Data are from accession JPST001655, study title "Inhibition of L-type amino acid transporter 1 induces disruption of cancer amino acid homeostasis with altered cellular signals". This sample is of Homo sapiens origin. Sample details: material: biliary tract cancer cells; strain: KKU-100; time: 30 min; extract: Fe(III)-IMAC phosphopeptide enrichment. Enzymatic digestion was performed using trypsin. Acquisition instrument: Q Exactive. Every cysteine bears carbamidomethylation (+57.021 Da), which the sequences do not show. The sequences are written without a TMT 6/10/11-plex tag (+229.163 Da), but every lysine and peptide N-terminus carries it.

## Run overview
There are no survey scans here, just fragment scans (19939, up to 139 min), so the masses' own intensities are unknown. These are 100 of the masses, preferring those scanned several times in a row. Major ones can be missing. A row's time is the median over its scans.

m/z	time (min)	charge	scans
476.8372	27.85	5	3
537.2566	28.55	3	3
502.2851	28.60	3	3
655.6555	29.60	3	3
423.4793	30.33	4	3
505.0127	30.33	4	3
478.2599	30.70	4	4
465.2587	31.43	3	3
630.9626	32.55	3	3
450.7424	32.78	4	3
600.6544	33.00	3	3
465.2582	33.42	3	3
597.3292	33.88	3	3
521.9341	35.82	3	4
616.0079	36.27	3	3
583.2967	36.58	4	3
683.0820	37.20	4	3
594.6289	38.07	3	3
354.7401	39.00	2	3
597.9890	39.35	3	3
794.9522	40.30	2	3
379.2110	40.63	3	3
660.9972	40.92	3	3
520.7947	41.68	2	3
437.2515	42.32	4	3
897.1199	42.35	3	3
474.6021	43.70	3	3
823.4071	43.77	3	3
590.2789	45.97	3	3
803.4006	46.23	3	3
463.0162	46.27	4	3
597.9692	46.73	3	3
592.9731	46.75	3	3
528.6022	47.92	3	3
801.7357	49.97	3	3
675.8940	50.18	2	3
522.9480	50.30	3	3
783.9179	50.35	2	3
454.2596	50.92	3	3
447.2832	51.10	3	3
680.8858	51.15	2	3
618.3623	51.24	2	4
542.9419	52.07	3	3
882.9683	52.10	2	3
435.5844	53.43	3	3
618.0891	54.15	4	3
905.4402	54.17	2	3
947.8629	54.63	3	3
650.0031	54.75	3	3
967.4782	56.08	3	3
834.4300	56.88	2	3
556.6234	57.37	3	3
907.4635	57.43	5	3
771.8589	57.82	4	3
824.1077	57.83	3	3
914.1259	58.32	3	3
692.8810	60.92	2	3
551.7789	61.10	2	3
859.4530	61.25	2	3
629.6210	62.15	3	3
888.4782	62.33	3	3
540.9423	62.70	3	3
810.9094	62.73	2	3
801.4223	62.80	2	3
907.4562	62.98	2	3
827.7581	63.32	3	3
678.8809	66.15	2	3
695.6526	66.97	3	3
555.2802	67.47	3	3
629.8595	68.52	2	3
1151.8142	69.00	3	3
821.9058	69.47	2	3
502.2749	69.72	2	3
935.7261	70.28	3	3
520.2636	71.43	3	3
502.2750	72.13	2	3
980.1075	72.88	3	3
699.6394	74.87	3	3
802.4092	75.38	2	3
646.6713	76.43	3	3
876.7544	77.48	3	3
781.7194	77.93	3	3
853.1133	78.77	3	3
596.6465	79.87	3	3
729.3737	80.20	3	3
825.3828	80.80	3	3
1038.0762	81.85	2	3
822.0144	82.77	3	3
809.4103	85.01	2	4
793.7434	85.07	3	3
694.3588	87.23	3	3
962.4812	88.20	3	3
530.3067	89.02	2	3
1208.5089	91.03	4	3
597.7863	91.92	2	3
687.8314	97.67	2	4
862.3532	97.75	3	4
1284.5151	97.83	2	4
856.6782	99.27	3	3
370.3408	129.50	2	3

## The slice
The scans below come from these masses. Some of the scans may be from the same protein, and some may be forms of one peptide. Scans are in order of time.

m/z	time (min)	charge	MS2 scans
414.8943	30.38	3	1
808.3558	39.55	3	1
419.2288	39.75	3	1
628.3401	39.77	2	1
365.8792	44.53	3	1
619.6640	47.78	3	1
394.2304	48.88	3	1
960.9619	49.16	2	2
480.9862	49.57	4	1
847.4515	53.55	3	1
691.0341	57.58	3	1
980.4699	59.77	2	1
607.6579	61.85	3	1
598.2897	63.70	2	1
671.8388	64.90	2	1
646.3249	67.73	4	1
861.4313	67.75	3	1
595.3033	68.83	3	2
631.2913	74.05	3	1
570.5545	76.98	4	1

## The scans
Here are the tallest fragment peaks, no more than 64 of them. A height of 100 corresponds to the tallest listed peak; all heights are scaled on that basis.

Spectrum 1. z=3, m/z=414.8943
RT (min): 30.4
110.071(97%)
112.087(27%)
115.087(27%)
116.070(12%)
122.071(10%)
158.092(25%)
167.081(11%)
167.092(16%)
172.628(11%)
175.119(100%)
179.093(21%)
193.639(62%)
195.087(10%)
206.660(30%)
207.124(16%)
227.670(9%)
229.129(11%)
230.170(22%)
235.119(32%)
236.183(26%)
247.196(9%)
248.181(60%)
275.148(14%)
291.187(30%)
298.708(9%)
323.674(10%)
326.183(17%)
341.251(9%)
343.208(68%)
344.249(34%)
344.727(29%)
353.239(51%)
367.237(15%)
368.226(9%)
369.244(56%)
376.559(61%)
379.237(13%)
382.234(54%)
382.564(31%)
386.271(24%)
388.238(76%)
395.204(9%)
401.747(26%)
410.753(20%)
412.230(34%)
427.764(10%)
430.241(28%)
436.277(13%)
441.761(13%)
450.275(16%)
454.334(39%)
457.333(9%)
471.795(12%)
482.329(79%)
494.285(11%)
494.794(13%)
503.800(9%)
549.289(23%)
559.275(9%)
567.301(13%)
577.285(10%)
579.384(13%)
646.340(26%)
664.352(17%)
Assignment: RIPHS(+79.97)PAR, 0.99
Fragment assignments:
ion	m/z
y1 +R	175.119
y3 +PA	343.208
b1 +R	386.271
b1^2	193.639
b3^2 +IP	298.708
b4^2 +H	367.237
y1-NH3	158.092
y2-NH3	229.129
y3-NH3	326.183
y4-H3PO4	412.230
y5-H3PO4	549.289
y5-H3PO4^2	275.148
y6-H3PO4	646.340
y6-H3PO4^2	323.674
b2-NH3	482.329
b3-NH3	579.384
b5-H3PO4^2	401.747
b6-H3PO4^2	450.275
p-H3PO4^3	382.234
internal-PH-CO	207.124
internal-PH	235.119
Imm-H	110.071
Imm-R-NH3	112.087
tag ion	230.170

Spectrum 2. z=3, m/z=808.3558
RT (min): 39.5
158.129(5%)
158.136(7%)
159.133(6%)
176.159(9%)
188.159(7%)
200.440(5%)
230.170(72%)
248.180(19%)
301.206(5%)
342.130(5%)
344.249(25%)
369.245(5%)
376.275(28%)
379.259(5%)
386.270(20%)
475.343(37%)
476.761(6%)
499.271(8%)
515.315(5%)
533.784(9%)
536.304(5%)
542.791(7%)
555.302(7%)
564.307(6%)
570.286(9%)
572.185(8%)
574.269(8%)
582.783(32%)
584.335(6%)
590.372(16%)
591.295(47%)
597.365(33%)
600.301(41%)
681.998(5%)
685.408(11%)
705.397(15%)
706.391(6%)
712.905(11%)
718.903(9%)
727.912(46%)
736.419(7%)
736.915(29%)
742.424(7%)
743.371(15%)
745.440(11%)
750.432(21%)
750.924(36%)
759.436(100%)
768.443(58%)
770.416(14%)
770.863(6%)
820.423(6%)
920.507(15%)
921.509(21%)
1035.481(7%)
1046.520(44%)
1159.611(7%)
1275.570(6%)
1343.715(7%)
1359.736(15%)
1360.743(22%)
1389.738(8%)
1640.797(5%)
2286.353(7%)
Assignment: RES(+79.97)RQES(+79.97)DPEDDDVK, 0.99
Fragment assignments:
ion	m/z
y1 +K	376.275
y2 +V	475.343
y3 +D	590.372
y4 +D	705.397
y5 +D	820.423
y7 +PE	1046.520
b1 +R	386.270
b2 +E	515.315
b3-H3PO4	584.335
b6-H3PO4^2	499.271
tag ion	230.170

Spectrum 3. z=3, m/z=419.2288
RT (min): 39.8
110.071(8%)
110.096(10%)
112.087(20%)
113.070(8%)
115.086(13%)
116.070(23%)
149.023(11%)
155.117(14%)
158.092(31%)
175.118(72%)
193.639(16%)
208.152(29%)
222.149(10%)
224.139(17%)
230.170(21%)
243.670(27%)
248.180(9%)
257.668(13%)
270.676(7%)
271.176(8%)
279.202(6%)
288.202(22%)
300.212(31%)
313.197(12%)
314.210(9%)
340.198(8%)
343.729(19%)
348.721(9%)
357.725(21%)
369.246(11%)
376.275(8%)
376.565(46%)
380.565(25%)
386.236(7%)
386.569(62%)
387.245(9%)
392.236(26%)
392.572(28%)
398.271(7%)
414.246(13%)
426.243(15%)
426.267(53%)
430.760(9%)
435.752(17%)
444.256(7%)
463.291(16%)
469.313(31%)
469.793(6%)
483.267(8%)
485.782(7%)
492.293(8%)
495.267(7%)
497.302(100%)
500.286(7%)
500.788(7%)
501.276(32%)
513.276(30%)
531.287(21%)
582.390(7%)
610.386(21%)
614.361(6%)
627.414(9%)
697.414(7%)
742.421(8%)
Assignment: RGALSS(+79.97)SLR, 0.55 / RGALSSS(+79.97)LR, 0.30 / RGALS(+79.97)SSLR, 0.15
Too few site-determining ions to place the modification firmly.
Fragment assignments (first sequence):
ion	m/z
y1 +R	175.118
y2 +L	288.202
b1^2 +R	193.639
b2^2 +G	222.149
b3^2 +A	257.668
b4 +L	627.414
b4^2	314.210
b5^2 +S	357.725
y1-NH3	158.092
y2-NH3	271.176
y4-H3PO4	444.256
y5-H3PO4	531.287
b2-NH3	426.267
b3-NH3	497.302
b4-NH3	610.386
b5-NH3	697.414
b5-H2O^2	348.721
b6-H3PO4^2	392.236
b7-H3PO4^2	435.752
b8-H3PO4^2	492.293
p-H3PO4^3	386.569
Imm-R-NH3	112.087
tag ion	230.170

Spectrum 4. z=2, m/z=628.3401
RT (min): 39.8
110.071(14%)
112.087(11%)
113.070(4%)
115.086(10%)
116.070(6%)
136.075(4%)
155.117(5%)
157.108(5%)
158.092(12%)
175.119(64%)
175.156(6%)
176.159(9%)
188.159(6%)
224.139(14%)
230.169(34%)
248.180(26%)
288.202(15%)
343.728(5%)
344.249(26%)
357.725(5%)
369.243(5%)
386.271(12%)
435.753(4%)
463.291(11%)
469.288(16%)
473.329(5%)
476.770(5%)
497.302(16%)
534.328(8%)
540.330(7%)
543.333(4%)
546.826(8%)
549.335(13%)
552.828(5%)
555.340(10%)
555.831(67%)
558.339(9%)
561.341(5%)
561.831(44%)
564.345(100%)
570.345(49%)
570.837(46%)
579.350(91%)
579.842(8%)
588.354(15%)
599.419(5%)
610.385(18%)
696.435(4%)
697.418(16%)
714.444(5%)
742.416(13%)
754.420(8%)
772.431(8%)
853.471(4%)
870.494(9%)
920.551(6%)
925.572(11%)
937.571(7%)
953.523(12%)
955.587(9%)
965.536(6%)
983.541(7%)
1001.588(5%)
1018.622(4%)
Assignment: RGALSSS(+79.97)LR, 0.75 / RGALSS(+79.97)SLR, 0.25
Too few site-determining ions to place the modification firmly.
Fragment assignments (first sequence):
ion	m/z
y1 +R	175.119
y2 +L	288.202
b1 +R	386.271
b5	714.444
b5^2	357.725
y1-H2O	157.108
y1-NH3	158.092
y8-H3PO4	772.431
b3-NH3	497.302
b4-NH3	610.385
b5-H2O	696.435
b5-NH3	697.418
b7-H3PO4	870.494
b7-H3PO4^2	435.753
p-H3PO4^2	579.350
Imm-R-NH3	112.087
tag ion	230.169

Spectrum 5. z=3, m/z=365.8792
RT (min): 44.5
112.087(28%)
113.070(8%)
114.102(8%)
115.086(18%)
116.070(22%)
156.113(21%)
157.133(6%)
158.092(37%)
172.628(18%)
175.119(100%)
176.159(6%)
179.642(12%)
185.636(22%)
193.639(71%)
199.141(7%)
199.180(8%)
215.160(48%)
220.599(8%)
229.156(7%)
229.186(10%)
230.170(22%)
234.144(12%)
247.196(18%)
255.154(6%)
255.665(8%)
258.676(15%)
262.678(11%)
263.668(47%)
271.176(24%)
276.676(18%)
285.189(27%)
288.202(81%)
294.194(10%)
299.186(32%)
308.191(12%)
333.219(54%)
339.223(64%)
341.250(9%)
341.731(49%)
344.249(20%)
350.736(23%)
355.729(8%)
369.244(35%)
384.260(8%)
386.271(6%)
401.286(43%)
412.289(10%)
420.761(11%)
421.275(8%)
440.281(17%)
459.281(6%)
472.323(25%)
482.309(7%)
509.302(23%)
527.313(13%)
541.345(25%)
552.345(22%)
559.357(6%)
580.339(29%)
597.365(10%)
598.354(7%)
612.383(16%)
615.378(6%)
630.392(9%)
Assignment: RAS(+79.97)AILR, 0.99
Fragment assignments:
ion	m/z
y1 +R	175.119
y2 +L	288.202
y3 +I	401.286
y4 +A	472.323
b1 +R	386.271
b1^2	193.639
b2^2 +A	229.156
y1-NH3	158.092
y2-NH3	271.176
y3-NH3	384.260
y5-H3PO4	541.345
y6-H3PO4	612.383
b2-NH3	440.281
b3-H3PO4^2	263.668
b4-H3PO4	597.365
b4-H3PO4^2	299.186
b5-H3PO4^2	355.729
p-H3PO4^3	333.219
Imm-R-NH3	112.087
tag ion	230.170

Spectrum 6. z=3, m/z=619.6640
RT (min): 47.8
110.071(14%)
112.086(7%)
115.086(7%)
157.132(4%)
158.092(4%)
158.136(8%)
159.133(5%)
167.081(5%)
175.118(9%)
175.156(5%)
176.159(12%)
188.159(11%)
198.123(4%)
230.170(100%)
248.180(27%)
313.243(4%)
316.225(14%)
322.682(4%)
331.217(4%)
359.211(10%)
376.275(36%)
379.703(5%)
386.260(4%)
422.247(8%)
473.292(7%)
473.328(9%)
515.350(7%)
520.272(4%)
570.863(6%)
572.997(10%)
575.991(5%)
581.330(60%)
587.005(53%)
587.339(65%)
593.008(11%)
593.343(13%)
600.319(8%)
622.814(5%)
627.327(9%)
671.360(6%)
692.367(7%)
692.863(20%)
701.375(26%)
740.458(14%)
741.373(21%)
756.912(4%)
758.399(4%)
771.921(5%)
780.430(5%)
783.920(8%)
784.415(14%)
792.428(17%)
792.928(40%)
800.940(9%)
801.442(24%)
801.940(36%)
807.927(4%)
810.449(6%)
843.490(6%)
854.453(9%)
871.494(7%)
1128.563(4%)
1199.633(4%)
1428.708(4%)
Assignment: ERENLMGS(+79.97)VRK, 0.99
Fragment assignments:
ion	m/z
y1 +K	376.275
y3^2 +VR	316.225
b1 +E	359.211
b3^2 +RE	322.682
b4 +N	758.399
b4^2	379.703
b5 +L	871.494
y2-NH3	515.350
y4-H2O	780.430
b3-NH3	627.327
b5-NH3	854.453
b8-H3PO4	1128.563
b10-H3PO4^2	692.367
a1	331.217
a5	843.490
p-H3PO4^3	587.005
Imm-R-NH3	112.086
tag ion	230.170
p-H3PO4^3 13C	587.339

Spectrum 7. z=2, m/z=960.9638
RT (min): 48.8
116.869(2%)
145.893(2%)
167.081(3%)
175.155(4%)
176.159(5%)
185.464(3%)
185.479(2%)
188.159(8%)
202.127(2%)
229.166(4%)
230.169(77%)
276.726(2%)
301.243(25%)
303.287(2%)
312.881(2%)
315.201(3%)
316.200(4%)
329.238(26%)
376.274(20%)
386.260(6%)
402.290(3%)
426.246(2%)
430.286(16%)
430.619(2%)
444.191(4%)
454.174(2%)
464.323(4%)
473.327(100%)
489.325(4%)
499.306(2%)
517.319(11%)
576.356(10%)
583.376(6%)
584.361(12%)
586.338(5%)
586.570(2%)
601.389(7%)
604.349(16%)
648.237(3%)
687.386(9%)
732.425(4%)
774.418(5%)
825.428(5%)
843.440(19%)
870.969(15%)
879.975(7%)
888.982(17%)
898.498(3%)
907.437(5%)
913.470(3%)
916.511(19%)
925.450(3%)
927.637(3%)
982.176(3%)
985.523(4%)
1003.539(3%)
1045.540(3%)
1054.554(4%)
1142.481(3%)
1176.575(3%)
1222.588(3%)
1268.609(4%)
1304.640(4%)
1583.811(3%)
Assignment: VTSSM(+15.99)SS(+79.97)PSMQPK, 0.50 / VTSSM(+15.99)S(+79.97)SPSMQPK, 0.45
Too few site-determining ions to place the modification firmly.
Fragment assignments (first sequence):
ion	m/z
y1 +K	376.274
y2 +P	473.327
y3 +Q	601.389
y4 +M	732.425
y6 +PS	916.511
b1 +V	329.238
b2 +T	430.286
b3 +S	517.319
b4 +S	604.349
y3-H2O	583.376
y3-NH3	584.361
y6-H2O	898.498
y7-H3PO4	985.523
b3-H2O	499.306
b4-H2O	586.338
b5-CH4SO	687.386
b6-CH4SO	774.418
b7-H3PO4	907.437
a1	301.243
a2	402.290
a3	489.325
a4	576.356
internal-PSMQ	444.191
tag ion	230.169

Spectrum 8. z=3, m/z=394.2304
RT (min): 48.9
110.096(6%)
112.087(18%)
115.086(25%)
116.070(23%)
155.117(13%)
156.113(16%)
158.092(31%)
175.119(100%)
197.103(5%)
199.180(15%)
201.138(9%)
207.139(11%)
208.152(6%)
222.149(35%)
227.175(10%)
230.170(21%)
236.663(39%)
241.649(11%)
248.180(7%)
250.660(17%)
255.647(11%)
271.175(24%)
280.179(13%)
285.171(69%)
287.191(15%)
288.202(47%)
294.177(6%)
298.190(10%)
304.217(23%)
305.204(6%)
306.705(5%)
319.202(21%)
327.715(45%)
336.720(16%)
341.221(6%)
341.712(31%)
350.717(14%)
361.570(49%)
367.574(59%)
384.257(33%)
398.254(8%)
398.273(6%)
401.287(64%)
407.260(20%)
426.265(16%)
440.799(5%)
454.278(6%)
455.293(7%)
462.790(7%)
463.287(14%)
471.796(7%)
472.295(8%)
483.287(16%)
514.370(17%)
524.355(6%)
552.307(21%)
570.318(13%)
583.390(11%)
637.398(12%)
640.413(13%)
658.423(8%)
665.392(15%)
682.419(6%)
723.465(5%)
Assignment: GRGS(+79.97)LLLR, 0.99
Fragment assignments:
ion	m/z
y1 +R	175.119
y2 +L	288.202
y3 +L	401.287
y4 +L	514.370
b1 +G	287.191
b2^2 +R	222.149
b3^2 +G	250.660
y1-NH3	158.092
y2-NH3	271.175
y3-NH3	384.257
y5-H3PO4	583.390
y6-H3PO4	640.413
b2-NH3	426.265
b3-NH3	483.287
b4-H3PO4^2	285.171
b5-H3PO4	682.419
b5-H3PO4^2	341.712
b6-H3PO4^2	398.254
p-H3PO4^3	361.570
internal-LL-CO	199.180
internal-LL	227.175
Imm-R-NH3	112.087
tag ion	230.170

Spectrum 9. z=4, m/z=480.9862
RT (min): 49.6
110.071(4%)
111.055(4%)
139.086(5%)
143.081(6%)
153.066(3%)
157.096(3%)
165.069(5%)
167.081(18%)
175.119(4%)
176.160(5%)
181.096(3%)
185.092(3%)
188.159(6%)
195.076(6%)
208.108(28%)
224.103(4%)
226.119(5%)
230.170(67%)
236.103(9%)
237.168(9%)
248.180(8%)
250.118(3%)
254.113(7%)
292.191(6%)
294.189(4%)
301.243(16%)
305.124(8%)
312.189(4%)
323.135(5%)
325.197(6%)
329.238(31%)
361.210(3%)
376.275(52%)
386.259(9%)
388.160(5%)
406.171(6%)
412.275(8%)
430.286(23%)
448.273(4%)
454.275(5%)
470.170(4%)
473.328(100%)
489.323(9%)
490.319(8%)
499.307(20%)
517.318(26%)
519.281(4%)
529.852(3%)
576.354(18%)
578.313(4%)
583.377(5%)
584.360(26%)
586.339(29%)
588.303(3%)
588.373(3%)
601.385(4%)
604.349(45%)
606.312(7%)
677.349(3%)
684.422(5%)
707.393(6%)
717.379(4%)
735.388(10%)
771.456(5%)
Assignment: VTSSMSS(+79.97)PSM(+15.99)QPK, 0.80 / VTSSMS(+79.97)SPSM(+15.99)QPK, 0.10 / VTSSMSSPS(+79.97)M(+15.99)QPK, 0.05
Too few site-determining ions to place the modification firmly.
Fragment assignments (first sequence):
ion	m/z
y1 +K	376.275
y2 +P	473.328
y2^2	237.168
y3 +Q	601.385
b1 +V	329.238
b2 +T	430.286
b3 +S	517.318
b4 +S	604.349
b5 +M	735.388
y3-H2O	583.377
y3-NH3	584.360
y4-CH4SO	684.422
y5-CH4SO	771.456
b2-H2O	412.275
b3-H2O	499.307
b4-H2O	586.339
b5-H2O	717.379
a1	301.243
a3	489.323
a4	576.354
a5	707.393
internal-PS-CO	157.096
internal-PS-H2O	167.081
internal-PS	185.092
internal-QP	226.119
tag ion	230.170

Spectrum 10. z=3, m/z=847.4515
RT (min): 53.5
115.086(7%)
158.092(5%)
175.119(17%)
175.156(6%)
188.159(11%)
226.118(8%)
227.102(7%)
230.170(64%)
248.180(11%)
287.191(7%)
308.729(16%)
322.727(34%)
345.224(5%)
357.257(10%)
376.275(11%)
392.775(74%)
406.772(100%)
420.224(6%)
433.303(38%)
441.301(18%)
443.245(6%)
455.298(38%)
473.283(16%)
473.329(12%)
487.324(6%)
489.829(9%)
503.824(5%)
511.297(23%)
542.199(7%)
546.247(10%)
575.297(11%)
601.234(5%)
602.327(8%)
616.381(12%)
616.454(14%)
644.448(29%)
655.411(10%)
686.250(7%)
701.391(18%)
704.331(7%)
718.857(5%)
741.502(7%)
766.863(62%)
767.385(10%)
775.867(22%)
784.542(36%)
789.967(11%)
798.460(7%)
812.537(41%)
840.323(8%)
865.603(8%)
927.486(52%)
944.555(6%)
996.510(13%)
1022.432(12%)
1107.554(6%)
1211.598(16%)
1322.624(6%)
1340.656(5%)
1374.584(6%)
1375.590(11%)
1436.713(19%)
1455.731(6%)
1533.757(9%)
Assignment: GKPAPPPQSQS(+79.97)PEVEQLGR, 0.98
Fragment assignments:
ion	m/z
y1 +R	175.119
y3 +LG	345.224
y4 +Q	473.283
y5 +E	602.327
y6 +V	701.391
y8 +PE	927.486
b1 +G	287.191
b2 +K	644.448
b2^2	322.727
b3 +P	741.502
b4 +A	812.537
b4^2	406.772
b5^2 +P	455.298
b6^2 +P	503.824
b8^2 +PQ	616.381
y1-NH3	158.092
y9-H3PO4	996.510
y11-H3PO4	1211.598
y13-H3PO4	1436.713
y13-H3PO4^2	718.857
y14-H3PO4	1533.757
y14-H3PO4^2	767.385
a2	616.454
a4	784.542
internal-PQ	226.118
internal-PE	227.102
internal-PPPQ	420.224
tag ion	230.170

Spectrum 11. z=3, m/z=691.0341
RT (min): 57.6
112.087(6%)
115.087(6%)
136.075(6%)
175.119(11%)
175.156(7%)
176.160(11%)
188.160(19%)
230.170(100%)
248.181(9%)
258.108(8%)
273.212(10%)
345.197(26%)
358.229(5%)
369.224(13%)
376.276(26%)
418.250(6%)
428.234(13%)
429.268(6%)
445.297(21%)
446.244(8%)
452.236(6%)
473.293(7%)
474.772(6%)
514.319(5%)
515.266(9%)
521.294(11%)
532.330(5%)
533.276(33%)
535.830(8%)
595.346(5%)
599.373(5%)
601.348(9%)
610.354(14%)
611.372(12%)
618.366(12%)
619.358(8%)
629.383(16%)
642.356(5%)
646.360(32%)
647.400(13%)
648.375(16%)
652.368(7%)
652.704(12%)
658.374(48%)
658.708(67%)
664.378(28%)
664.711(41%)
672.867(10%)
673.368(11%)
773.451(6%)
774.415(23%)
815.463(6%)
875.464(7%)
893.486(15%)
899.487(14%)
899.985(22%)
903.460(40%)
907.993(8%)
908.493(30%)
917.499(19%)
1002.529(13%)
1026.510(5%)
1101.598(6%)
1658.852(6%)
Assignment: DTSIQEVVSRPSS(+79.97)K, 0.85 / DTSIQEVVSRPS(+79.97)SK, 0.10
Too few site-determining ions to place the modification firmly.
Fragment assignments (first sequence):
ion	m/z
y1 +K	376.276
b1 +D	345.197
b2 +T	446.244
b3 +S	533.276
b4 +I	646.360
b5 +Q	774.415
b6 +E	903.460
b7 +V	1002.529
b8 +V	1101.598
b10^2 +SR	672.867
y2-H3PO4	445.297
y3-H3PO4	532.330
y4-H3PO4	629.383
y8-H3PO4^2	535.830
y10-H3PO4^2	664.378
b2-H2O	428.234
b3-H2O	515.266
a2	418.250
a4	618.366
a6	875.464
p-H3PO4^3	658.374
Imm-R-NH3	112.087
tag ion	230.170
p-H3PO4^3 13C	658.708
b10^2 13C	673.368

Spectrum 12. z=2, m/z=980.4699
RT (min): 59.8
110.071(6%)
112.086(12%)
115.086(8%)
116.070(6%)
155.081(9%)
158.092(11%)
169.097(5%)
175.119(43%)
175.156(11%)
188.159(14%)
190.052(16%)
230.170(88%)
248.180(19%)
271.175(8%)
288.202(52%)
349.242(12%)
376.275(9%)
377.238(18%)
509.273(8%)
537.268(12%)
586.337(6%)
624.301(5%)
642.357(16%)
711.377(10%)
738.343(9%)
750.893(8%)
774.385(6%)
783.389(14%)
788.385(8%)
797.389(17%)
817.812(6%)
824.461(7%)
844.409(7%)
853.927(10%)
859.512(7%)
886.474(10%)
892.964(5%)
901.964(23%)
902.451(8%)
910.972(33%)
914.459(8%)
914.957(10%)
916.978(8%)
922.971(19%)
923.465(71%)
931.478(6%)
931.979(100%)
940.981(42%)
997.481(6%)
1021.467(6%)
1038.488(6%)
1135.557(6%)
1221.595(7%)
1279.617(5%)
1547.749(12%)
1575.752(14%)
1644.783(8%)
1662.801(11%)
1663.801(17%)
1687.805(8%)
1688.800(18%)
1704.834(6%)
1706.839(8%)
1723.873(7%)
Assignment: FCSNSGRLS(+79.97)GPAELR, 0.99
Fragment assignments:
ion	m/z
y1 +R	175.119
y2 +L	288.202
y6	642.357
y10	1135.557
b1 +F	377.238
b2 +C	537.268
b3 +S	624.301
b4 +N	738.343
b7 +SGR	1038.488
y1-NH3	158.092
y2-NH3	271.175
y7-H3PO4	711.377
y8-H3PO4	824.461
b7-NH3	1021.467
a1	349.242
a2	509.273
p-H3PO4^2	931.478
Imm-R-NH3	112.086
tag ion	230.170

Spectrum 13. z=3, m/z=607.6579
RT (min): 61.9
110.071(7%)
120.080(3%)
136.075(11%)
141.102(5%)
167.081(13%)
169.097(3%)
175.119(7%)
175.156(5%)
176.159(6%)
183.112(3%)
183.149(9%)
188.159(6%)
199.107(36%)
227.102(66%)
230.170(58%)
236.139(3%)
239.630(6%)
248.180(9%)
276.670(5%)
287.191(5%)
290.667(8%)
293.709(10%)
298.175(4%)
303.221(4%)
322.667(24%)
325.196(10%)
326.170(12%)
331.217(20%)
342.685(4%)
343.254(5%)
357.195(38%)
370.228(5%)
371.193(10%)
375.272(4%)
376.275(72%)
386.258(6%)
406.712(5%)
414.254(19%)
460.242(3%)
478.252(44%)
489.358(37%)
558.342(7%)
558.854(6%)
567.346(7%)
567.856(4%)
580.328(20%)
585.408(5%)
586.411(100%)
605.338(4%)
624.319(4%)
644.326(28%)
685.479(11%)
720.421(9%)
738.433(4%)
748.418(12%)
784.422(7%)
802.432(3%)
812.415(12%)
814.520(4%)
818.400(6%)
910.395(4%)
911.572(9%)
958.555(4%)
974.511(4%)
Assignment: TM(+15.99)PS(+79.97)PAPEVPLK, 0.99
Fragment assignments:
ion	m/z
y1 +K	376.275
y2 +L	489.358
y3 +P	586.411
y3^2	293.709
y4 +V	685.479
y5 +E	814.520
y6 +P	911.572
b1 +T	331.217
b2 +M(+15.99)	478.252
b6	910.395
b2-CH4SO	414.254
b2-H2O	460.242
b4-H3PO4	644.326
b6-H3PO4	812.415
a1	303.221
internal-PA-CO	141.102
internal-PA	169.097
internal-PE-CO	199.107
internal-PE	227.102
internal-PEV	326.170
tag ion	230.170

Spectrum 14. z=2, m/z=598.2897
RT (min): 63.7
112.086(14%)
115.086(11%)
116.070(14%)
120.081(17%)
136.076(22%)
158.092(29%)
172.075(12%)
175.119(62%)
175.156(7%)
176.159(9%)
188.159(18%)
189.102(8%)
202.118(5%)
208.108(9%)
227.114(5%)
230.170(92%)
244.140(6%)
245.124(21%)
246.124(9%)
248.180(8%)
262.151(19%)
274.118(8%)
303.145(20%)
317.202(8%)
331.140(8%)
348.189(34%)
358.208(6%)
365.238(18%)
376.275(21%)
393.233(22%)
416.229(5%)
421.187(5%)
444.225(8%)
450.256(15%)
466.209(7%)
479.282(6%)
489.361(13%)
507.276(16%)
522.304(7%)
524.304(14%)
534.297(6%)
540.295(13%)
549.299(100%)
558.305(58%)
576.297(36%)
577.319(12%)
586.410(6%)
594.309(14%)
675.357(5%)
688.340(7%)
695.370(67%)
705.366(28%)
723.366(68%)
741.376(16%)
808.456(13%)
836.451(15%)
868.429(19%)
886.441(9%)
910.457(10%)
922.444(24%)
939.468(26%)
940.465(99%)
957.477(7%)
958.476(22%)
Assignment: YGGS(+79.97)FLSR, 0.99
Fragment assignments:
ion	m/z
y1 +R	175.119
y2 +S	262.151
y4 +FL	522.304
b1 +Y	393.233
b2 +G	450.256
b3 +G	507.276
y1-NH3	158.092
y2-H2O	244.140
y2-NH3	245.124
y3-NH3	358.208
y7-H3PO4	705.366
b4-H3PO4	576.297
b5-H3PO4	723.366
b6-H3PO4	836.451
a1	365.238
a3	479.282
p-H3PO4^2	549.299
internal-FLS	348.189
Imm-R-NH3	112.086
Imm-F	120.081
Imm-Y	136.076
tag ion	230.170

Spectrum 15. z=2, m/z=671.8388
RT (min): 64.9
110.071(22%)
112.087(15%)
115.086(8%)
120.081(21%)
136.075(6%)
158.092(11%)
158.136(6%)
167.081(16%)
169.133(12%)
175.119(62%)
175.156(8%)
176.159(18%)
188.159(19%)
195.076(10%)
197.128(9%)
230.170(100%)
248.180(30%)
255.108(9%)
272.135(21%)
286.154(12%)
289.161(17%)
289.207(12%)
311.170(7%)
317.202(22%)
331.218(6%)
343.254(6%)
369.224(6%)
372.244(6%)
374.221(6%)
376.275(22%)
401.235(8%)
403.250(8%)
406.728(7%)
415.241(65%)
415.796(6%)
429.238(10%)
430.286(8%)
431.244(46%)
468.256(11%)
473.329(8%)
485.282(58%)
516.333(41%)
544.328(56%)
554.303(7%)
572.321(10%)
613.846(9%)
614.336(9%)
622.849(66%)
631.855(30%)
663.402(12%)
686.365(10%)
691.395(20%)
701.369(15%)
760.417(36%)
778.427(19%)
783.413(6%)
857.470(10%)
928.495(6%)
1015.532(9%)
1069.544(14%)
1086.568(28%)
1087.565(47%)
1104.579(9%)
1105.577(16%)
Assignment: SNLFS(+79.97)PVNR, 0.99
Fragment assignments:
ion	m/z
y1 +R	175.119
y2 +N	289.161
y4 +PV	485.282
b1 +S	317.202
b2 +N	431.244
b3 +L	544.328
b4 +F	691.395
y1-NH3	158.092
y2-NH3	272.135
y4-NH3	468.256
y5-H3PO4	554.303
y6-H3PO4	701.369
y8-H3PO4	928.495
b5-H3PO4	760.417
b6-H3PO4	857.470
a1	289.207
a2	403.250
a3	516.333
a4	663.402
p-H3PO4^2	622.849
internal-PV-CO	169.133
internal-PV	197.128
internal-PVN	311.170
Imm-R-NH3	112.087
Imm-F	120.081
tag ion	230.170

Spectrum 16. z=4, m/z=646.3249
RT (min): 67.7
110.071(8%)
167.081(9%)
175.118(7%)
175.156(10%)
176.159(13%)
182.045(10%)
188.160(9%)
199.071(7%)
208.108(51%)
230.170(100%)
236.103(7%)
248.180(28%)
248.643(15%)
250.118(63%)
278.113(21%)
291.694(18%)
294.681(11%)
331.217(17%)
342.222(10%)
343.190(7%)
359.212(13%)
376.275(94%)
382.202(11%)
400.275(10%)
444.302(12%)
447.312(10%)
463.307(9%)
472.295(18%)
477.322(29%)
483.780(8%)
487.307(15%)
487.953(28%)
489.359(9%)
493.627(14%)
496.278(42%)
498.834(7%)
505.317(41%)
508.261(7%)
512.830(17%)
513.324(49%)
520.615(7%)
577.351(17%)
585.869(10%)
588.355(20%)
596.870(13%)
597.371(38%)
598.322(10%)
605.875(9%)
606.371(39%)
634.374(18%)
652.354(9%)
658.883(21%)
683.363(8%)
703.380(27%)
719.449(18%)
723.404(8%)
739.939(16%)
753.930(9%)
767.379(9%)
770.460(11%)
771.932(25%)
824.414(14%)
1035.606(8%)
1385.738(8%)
Assignment: TLS(+79.97)PGKENVS(+79.97)ALDM(+15.99)EK, 0.99
Fragment assignments:
ion	m/z
y1 +K	376.275
y2 +E	505.317
y3 +M(+15.99)	652.354
y4 +D	767.379
b1 +T	331.217
b2 +L	444.302
b8^2	683.363
y2-H2O	487.307
y3-CH4SO	588.355
y4-CH4SO	703.380
b3-H3PO4	513.324
b6-H3PO4^2	512.830
b7-H3PO4^2	577.351
b8-H3PO4^2	634.374
tag ion	230.170

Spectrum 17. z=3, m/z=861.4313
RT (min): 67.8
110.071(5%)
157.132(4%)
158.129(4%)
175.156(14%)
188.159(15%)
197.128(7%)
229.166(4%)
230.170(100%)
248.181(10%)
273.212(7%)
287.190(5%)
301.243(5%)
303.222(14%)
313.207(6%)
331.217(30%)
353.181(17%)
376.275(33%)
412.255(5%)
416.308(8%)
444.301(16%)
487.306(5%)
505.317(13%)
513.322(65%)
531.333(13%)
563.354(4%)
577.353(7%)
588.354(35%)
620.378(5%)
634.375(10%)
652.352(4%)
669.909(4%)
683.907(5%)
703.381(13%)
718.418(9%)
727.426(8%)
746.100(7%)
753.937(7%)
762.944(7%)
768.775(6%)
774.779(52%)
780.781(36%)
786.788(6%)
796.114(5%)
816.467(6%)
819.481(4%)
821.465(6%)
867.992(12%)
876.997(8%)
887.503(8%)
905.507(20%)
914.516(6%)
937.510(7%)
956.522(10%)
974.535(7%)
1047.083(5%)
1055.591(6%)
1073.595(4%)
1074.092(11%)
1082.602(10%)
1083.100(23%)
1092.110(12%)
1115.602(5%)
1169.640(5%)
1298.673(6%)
The same neutral mass as scan 16, at another charge and at about the same time. Shared peaks include scan 16's b1, b2, y1, y2 and y3.
Assignment: TLS(+79.97)PGKENVS(+79.97)ALDM(+15.99)EK, 0.99
Fragment assignments:
ion	m/z
y1 +K	376.275
y2 +E	505.317
y3 +M(+15.99)	652.352
b1 +T	331.217
b2 +L	444.301
y2-H2O	487.306
y3-CH4SO	588.354
y4-CH4SO	703.381
y5-CH4SO	816.467
y6-CH4SO	887.503
y13-H3PO4^2	937.510
b3-H3PO4	513.322
b7-H3PO4^2	577.353
b8-H3PO4^2	634.375
b9-H3PO4^2	683.907
a1	303.222
a2	416.308
tag ion	230.170

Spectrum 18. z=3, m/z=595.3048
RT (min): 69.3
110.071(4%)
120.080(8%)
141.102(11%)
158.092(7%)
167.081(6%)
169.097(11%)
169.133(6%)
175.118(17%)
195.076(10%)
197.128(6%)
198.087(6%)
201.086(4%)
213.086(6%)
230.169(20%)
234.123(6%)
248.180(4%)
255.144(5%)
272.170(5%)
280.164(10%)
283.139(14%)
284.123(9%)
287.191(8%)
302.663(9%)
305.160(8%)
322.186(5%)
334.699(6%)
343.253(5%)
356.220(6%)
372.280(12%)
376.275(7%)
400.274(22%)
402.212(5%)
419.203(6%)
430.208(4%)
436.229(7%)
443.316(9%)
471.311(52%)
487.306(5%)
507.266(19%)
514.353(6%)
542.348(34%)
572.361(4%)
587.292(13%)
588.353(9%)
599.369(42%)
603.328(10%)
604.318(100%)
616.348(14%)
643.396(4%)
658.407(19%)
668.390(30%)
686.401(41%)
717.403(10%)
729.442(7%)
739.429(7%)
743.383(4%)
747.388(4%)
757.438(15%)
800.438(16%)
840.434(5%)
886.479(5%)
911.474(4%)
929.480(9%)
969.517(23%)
Assignment: GLAAGSAET(+79.97)LPANFR, 0.99
Fragment assignments:
ion	m/z
y1 +R	175.118
y2 +F	322.186
y3 +N	436.229
y4 +A	507.266
y5 +P	604.318
y5^2	302.663
y6 +L	717.403
b1 +G	287.191
b2 +L	400.274
b3 +A	471.311
b4 +A	542.348
b5 +G	599.369
b6 +S	686.401
b7 +A	757.438
b8 +E	886.479
y1-NH3	158.092
y2-NH3	305.160
y3-NH3	419.203
y5-NH3	587.292
y7-H3PO4	800.438
y8-H3PO4	929.480
b6-H2O	668.390
b7-H2O	739.429
b9-H3PO4	969.517
a2	372.280
a3	443.316
a4	514.353
a6	658.407
a7	729.442
internal-PA-CO	141.102
internal-PA	169.097
internal-AE	201.086
internal-PAN	283.139
internal-PANF	430.208
Imm-F	120.080
tag ion	230.169

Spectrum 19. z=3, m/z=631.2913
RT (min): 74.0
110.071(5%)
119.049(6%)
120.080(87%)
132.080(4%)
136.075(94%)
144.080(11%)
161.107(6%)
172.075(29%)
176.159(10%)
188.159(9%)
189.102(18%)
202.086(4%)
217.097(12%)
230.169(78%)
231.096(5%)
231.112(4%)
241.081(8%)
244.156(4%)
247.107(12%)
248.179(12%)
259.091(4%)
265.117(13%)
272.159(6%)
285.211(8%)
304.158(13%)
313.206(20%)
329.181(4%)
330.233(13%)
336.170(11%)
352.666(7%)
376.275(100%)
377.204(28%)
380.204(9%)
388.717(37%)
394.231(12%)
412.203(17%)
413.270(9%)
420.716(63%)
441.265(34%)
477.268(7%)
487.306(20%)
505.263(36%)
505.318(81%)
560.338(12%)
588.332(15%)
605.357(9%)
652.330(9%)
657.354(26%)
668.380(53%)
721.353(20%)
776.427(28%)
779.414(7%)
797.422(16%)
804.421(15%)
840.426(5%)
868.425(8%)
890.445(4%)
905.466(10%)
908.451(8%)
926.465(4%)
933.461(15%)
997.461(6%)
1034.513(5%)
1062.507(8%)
Assignment: M(+15.99)QFS(+79.97)FEEYEK, 0.99
Fragment assignments:
ion	m/z
y1 +K	376.275
y2 +E	505.318
y3 +Y	668.380
y4 +E	797.422
y5 +E	926.465
b1 +M(+15.99)	377.204
b2 +Q	505.263
b3 +F	652.330
y2-H2O	487.306
y2-H2O^2	244.156
y4-H2O	779.414
y5-H2O	908.451
b2-CH4SO	441.265
b3-CH4SO	588.332
b4-H3PO4	721.353
b5-H3PO4	868.425
b6-H3PO4	997.461
a2	477.268
internal-EE-CO	231.096
internal-EE-H2O	241.081
internal-EE	259.091
Imm-F	120.080
Imm-Y	136.075
tag ion	230.169

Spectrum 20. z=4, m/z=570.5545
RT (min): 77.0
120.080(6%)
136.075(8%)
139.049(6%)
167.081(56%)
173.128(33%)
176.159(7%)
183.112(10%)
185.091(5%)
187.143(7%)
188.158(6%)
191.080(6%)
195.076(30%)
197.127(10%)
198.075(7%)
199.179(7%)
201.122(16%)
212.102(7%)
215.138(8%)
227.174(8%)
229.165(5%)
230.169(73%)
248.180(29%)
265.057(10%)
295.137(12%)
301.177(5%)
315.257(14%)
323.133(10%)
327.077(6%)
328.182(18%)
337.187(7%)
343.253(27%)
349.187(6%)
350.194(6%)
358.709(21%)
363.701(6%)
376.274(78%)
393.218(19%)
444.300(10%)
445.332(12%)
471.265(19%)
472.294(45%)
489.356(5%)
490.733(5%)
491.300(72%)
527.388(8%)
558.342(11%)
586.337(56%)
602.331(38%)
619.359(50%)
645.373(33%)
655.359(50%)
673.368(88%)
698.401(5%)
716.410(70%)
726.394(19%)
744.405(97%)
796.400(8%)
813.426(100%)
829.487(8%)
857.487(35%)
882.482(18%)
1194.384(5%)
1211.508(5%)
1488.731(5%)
Assignment: LENSALLTVEPS(+79.97)PQDK, 0.99
Fragment assignments:
ion	m/z
y1 +K	376.274
y2 +D	491.300
y3 +Q	619.359
y4 +P	716.410
y4^2	358.709
y6^2 +PS(+79.97)	490.733
b1 +L	343.253
b2 +E	472.294
b3 +N	586.337
b4 +S	673.368
b5 +A	744.405
b6 +L	857.487
y3-NH3	602.331
y3-H2O^2	301.177
y4-H2O	698.401
y4-NH3^2	350.194
y5-H3PO4^2	393.218
y6-H3PO4	882.482
b4-H2O	655.359
b5-H2O	726.394
a1	315.257
a2	444.300
a3	558.342
a4	645.373
internal-TV-CO	173.128
internal-TV-H2O	183.112
internal-LT-CO	187.143
internal-LT-H2O	197.127
internal-LL-CO	199.179
internal-TV	201.122
internal-LT	215.138
internal-LL	227.174
internal-PS(+79.97)	265.057
tag ion	230.169

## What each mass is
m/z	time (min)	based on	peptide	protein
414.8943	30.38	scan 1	RIPHS(+79.97)PAR	PPFIA1
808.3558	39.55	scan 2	RES(+79.97)RQES(+79.97)DPEDDDVK	PNN
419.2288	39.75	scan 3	RGALSS(+79.97)SLR (site uncertain)	IQSEC2
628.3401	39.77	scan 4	RGALSSS(+79.97)LR (site uncertain)	IQSEC2
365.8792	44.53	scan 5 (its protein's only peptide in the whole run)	RAS(+79.97)AILR	RPL28 (rests on one peptide)
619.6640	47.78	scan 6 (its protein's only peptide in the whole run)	ERENLMGS(+79.97)VRK	GOSR1 (rests on one peptide)
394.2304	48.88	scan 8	GRGS(+79.97)LLLR	PNN
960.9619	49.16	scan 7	VTSSM(+15.99)SS(+79.97)PSMQPK (site uncertain)	PPFIA1
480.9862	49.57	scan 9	VTSSMSS(+79.97)PSM(+15.99)QPK (site uncertain)	PPFIA1
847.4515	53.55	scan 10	GKPAPPPQSQS(+79.97)PEVEQLGR	NUP98
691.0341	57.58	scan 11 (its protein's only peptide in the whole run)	DTSIQEVVSRPSS(+79.97)K (site uncertain)	MAP7D3 (rests on one peptide)
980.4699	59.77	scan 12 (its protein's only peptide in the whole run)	FCSNSGRLS(+79.97)GPAELR	MIA2 (rests on one peptide)
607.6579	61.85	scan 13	TM(+15.99)PS(+79.97)PAPEVPLK	NUP98
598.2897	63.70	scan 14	YGGS(+79.97)FLSR	IQSEC2
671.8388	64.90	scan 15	SNLFS(+79.97)PVNR	NUP98
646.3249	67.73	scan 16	TLS(+79.97)PGKENVS(+79.97)ALDM(+15.99)EK	PNN
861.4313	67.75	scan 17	TLS(+79.97)PGKENVS(+79.97)ALDM(+15.99)EK	PNN
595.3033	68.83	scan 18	GLAAGSAET(+79.97)LPANFR	PPFIA1
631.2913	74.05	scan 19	M(+15.99)QFS(+79.97)FEEYEK	IQSEC2
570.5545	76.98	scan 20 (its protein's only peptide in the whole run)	LENSALLTVEPS(+79.97)PQDK	TNFRSF21 (rests on one peptide)

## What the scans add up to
- Scans 1, 7, 9 and 18: 3 peptides of Liprin-alpha-1 (PPFIA1, Q13136). These scans cover residues 704-711 and 1151-1178 of its 1202 residues.
- Scans 2, 8, 16 and 17: 3 peptides of Pinin (PNN, Q9H307). These scans cover residues 55-62, 94-108 and 441-456 of its 717 residues.
- Scans 3, 4, 14 and 19: 3 peptides of IQ motif and SEC7 domain-containing protein 2 (IQSEC2, Q5JU85). These scans cover residues 341-348, 390-399 and 1137-1145 of its 1488 residues.
- Scans 10, 13 and 15: 3 peptides of Nuclear pore complex protein Nup98-Nup96 (NUP98, P52948). These scans cover residues 608-616, 924-942 and 1096-1107 of its 1817 residues.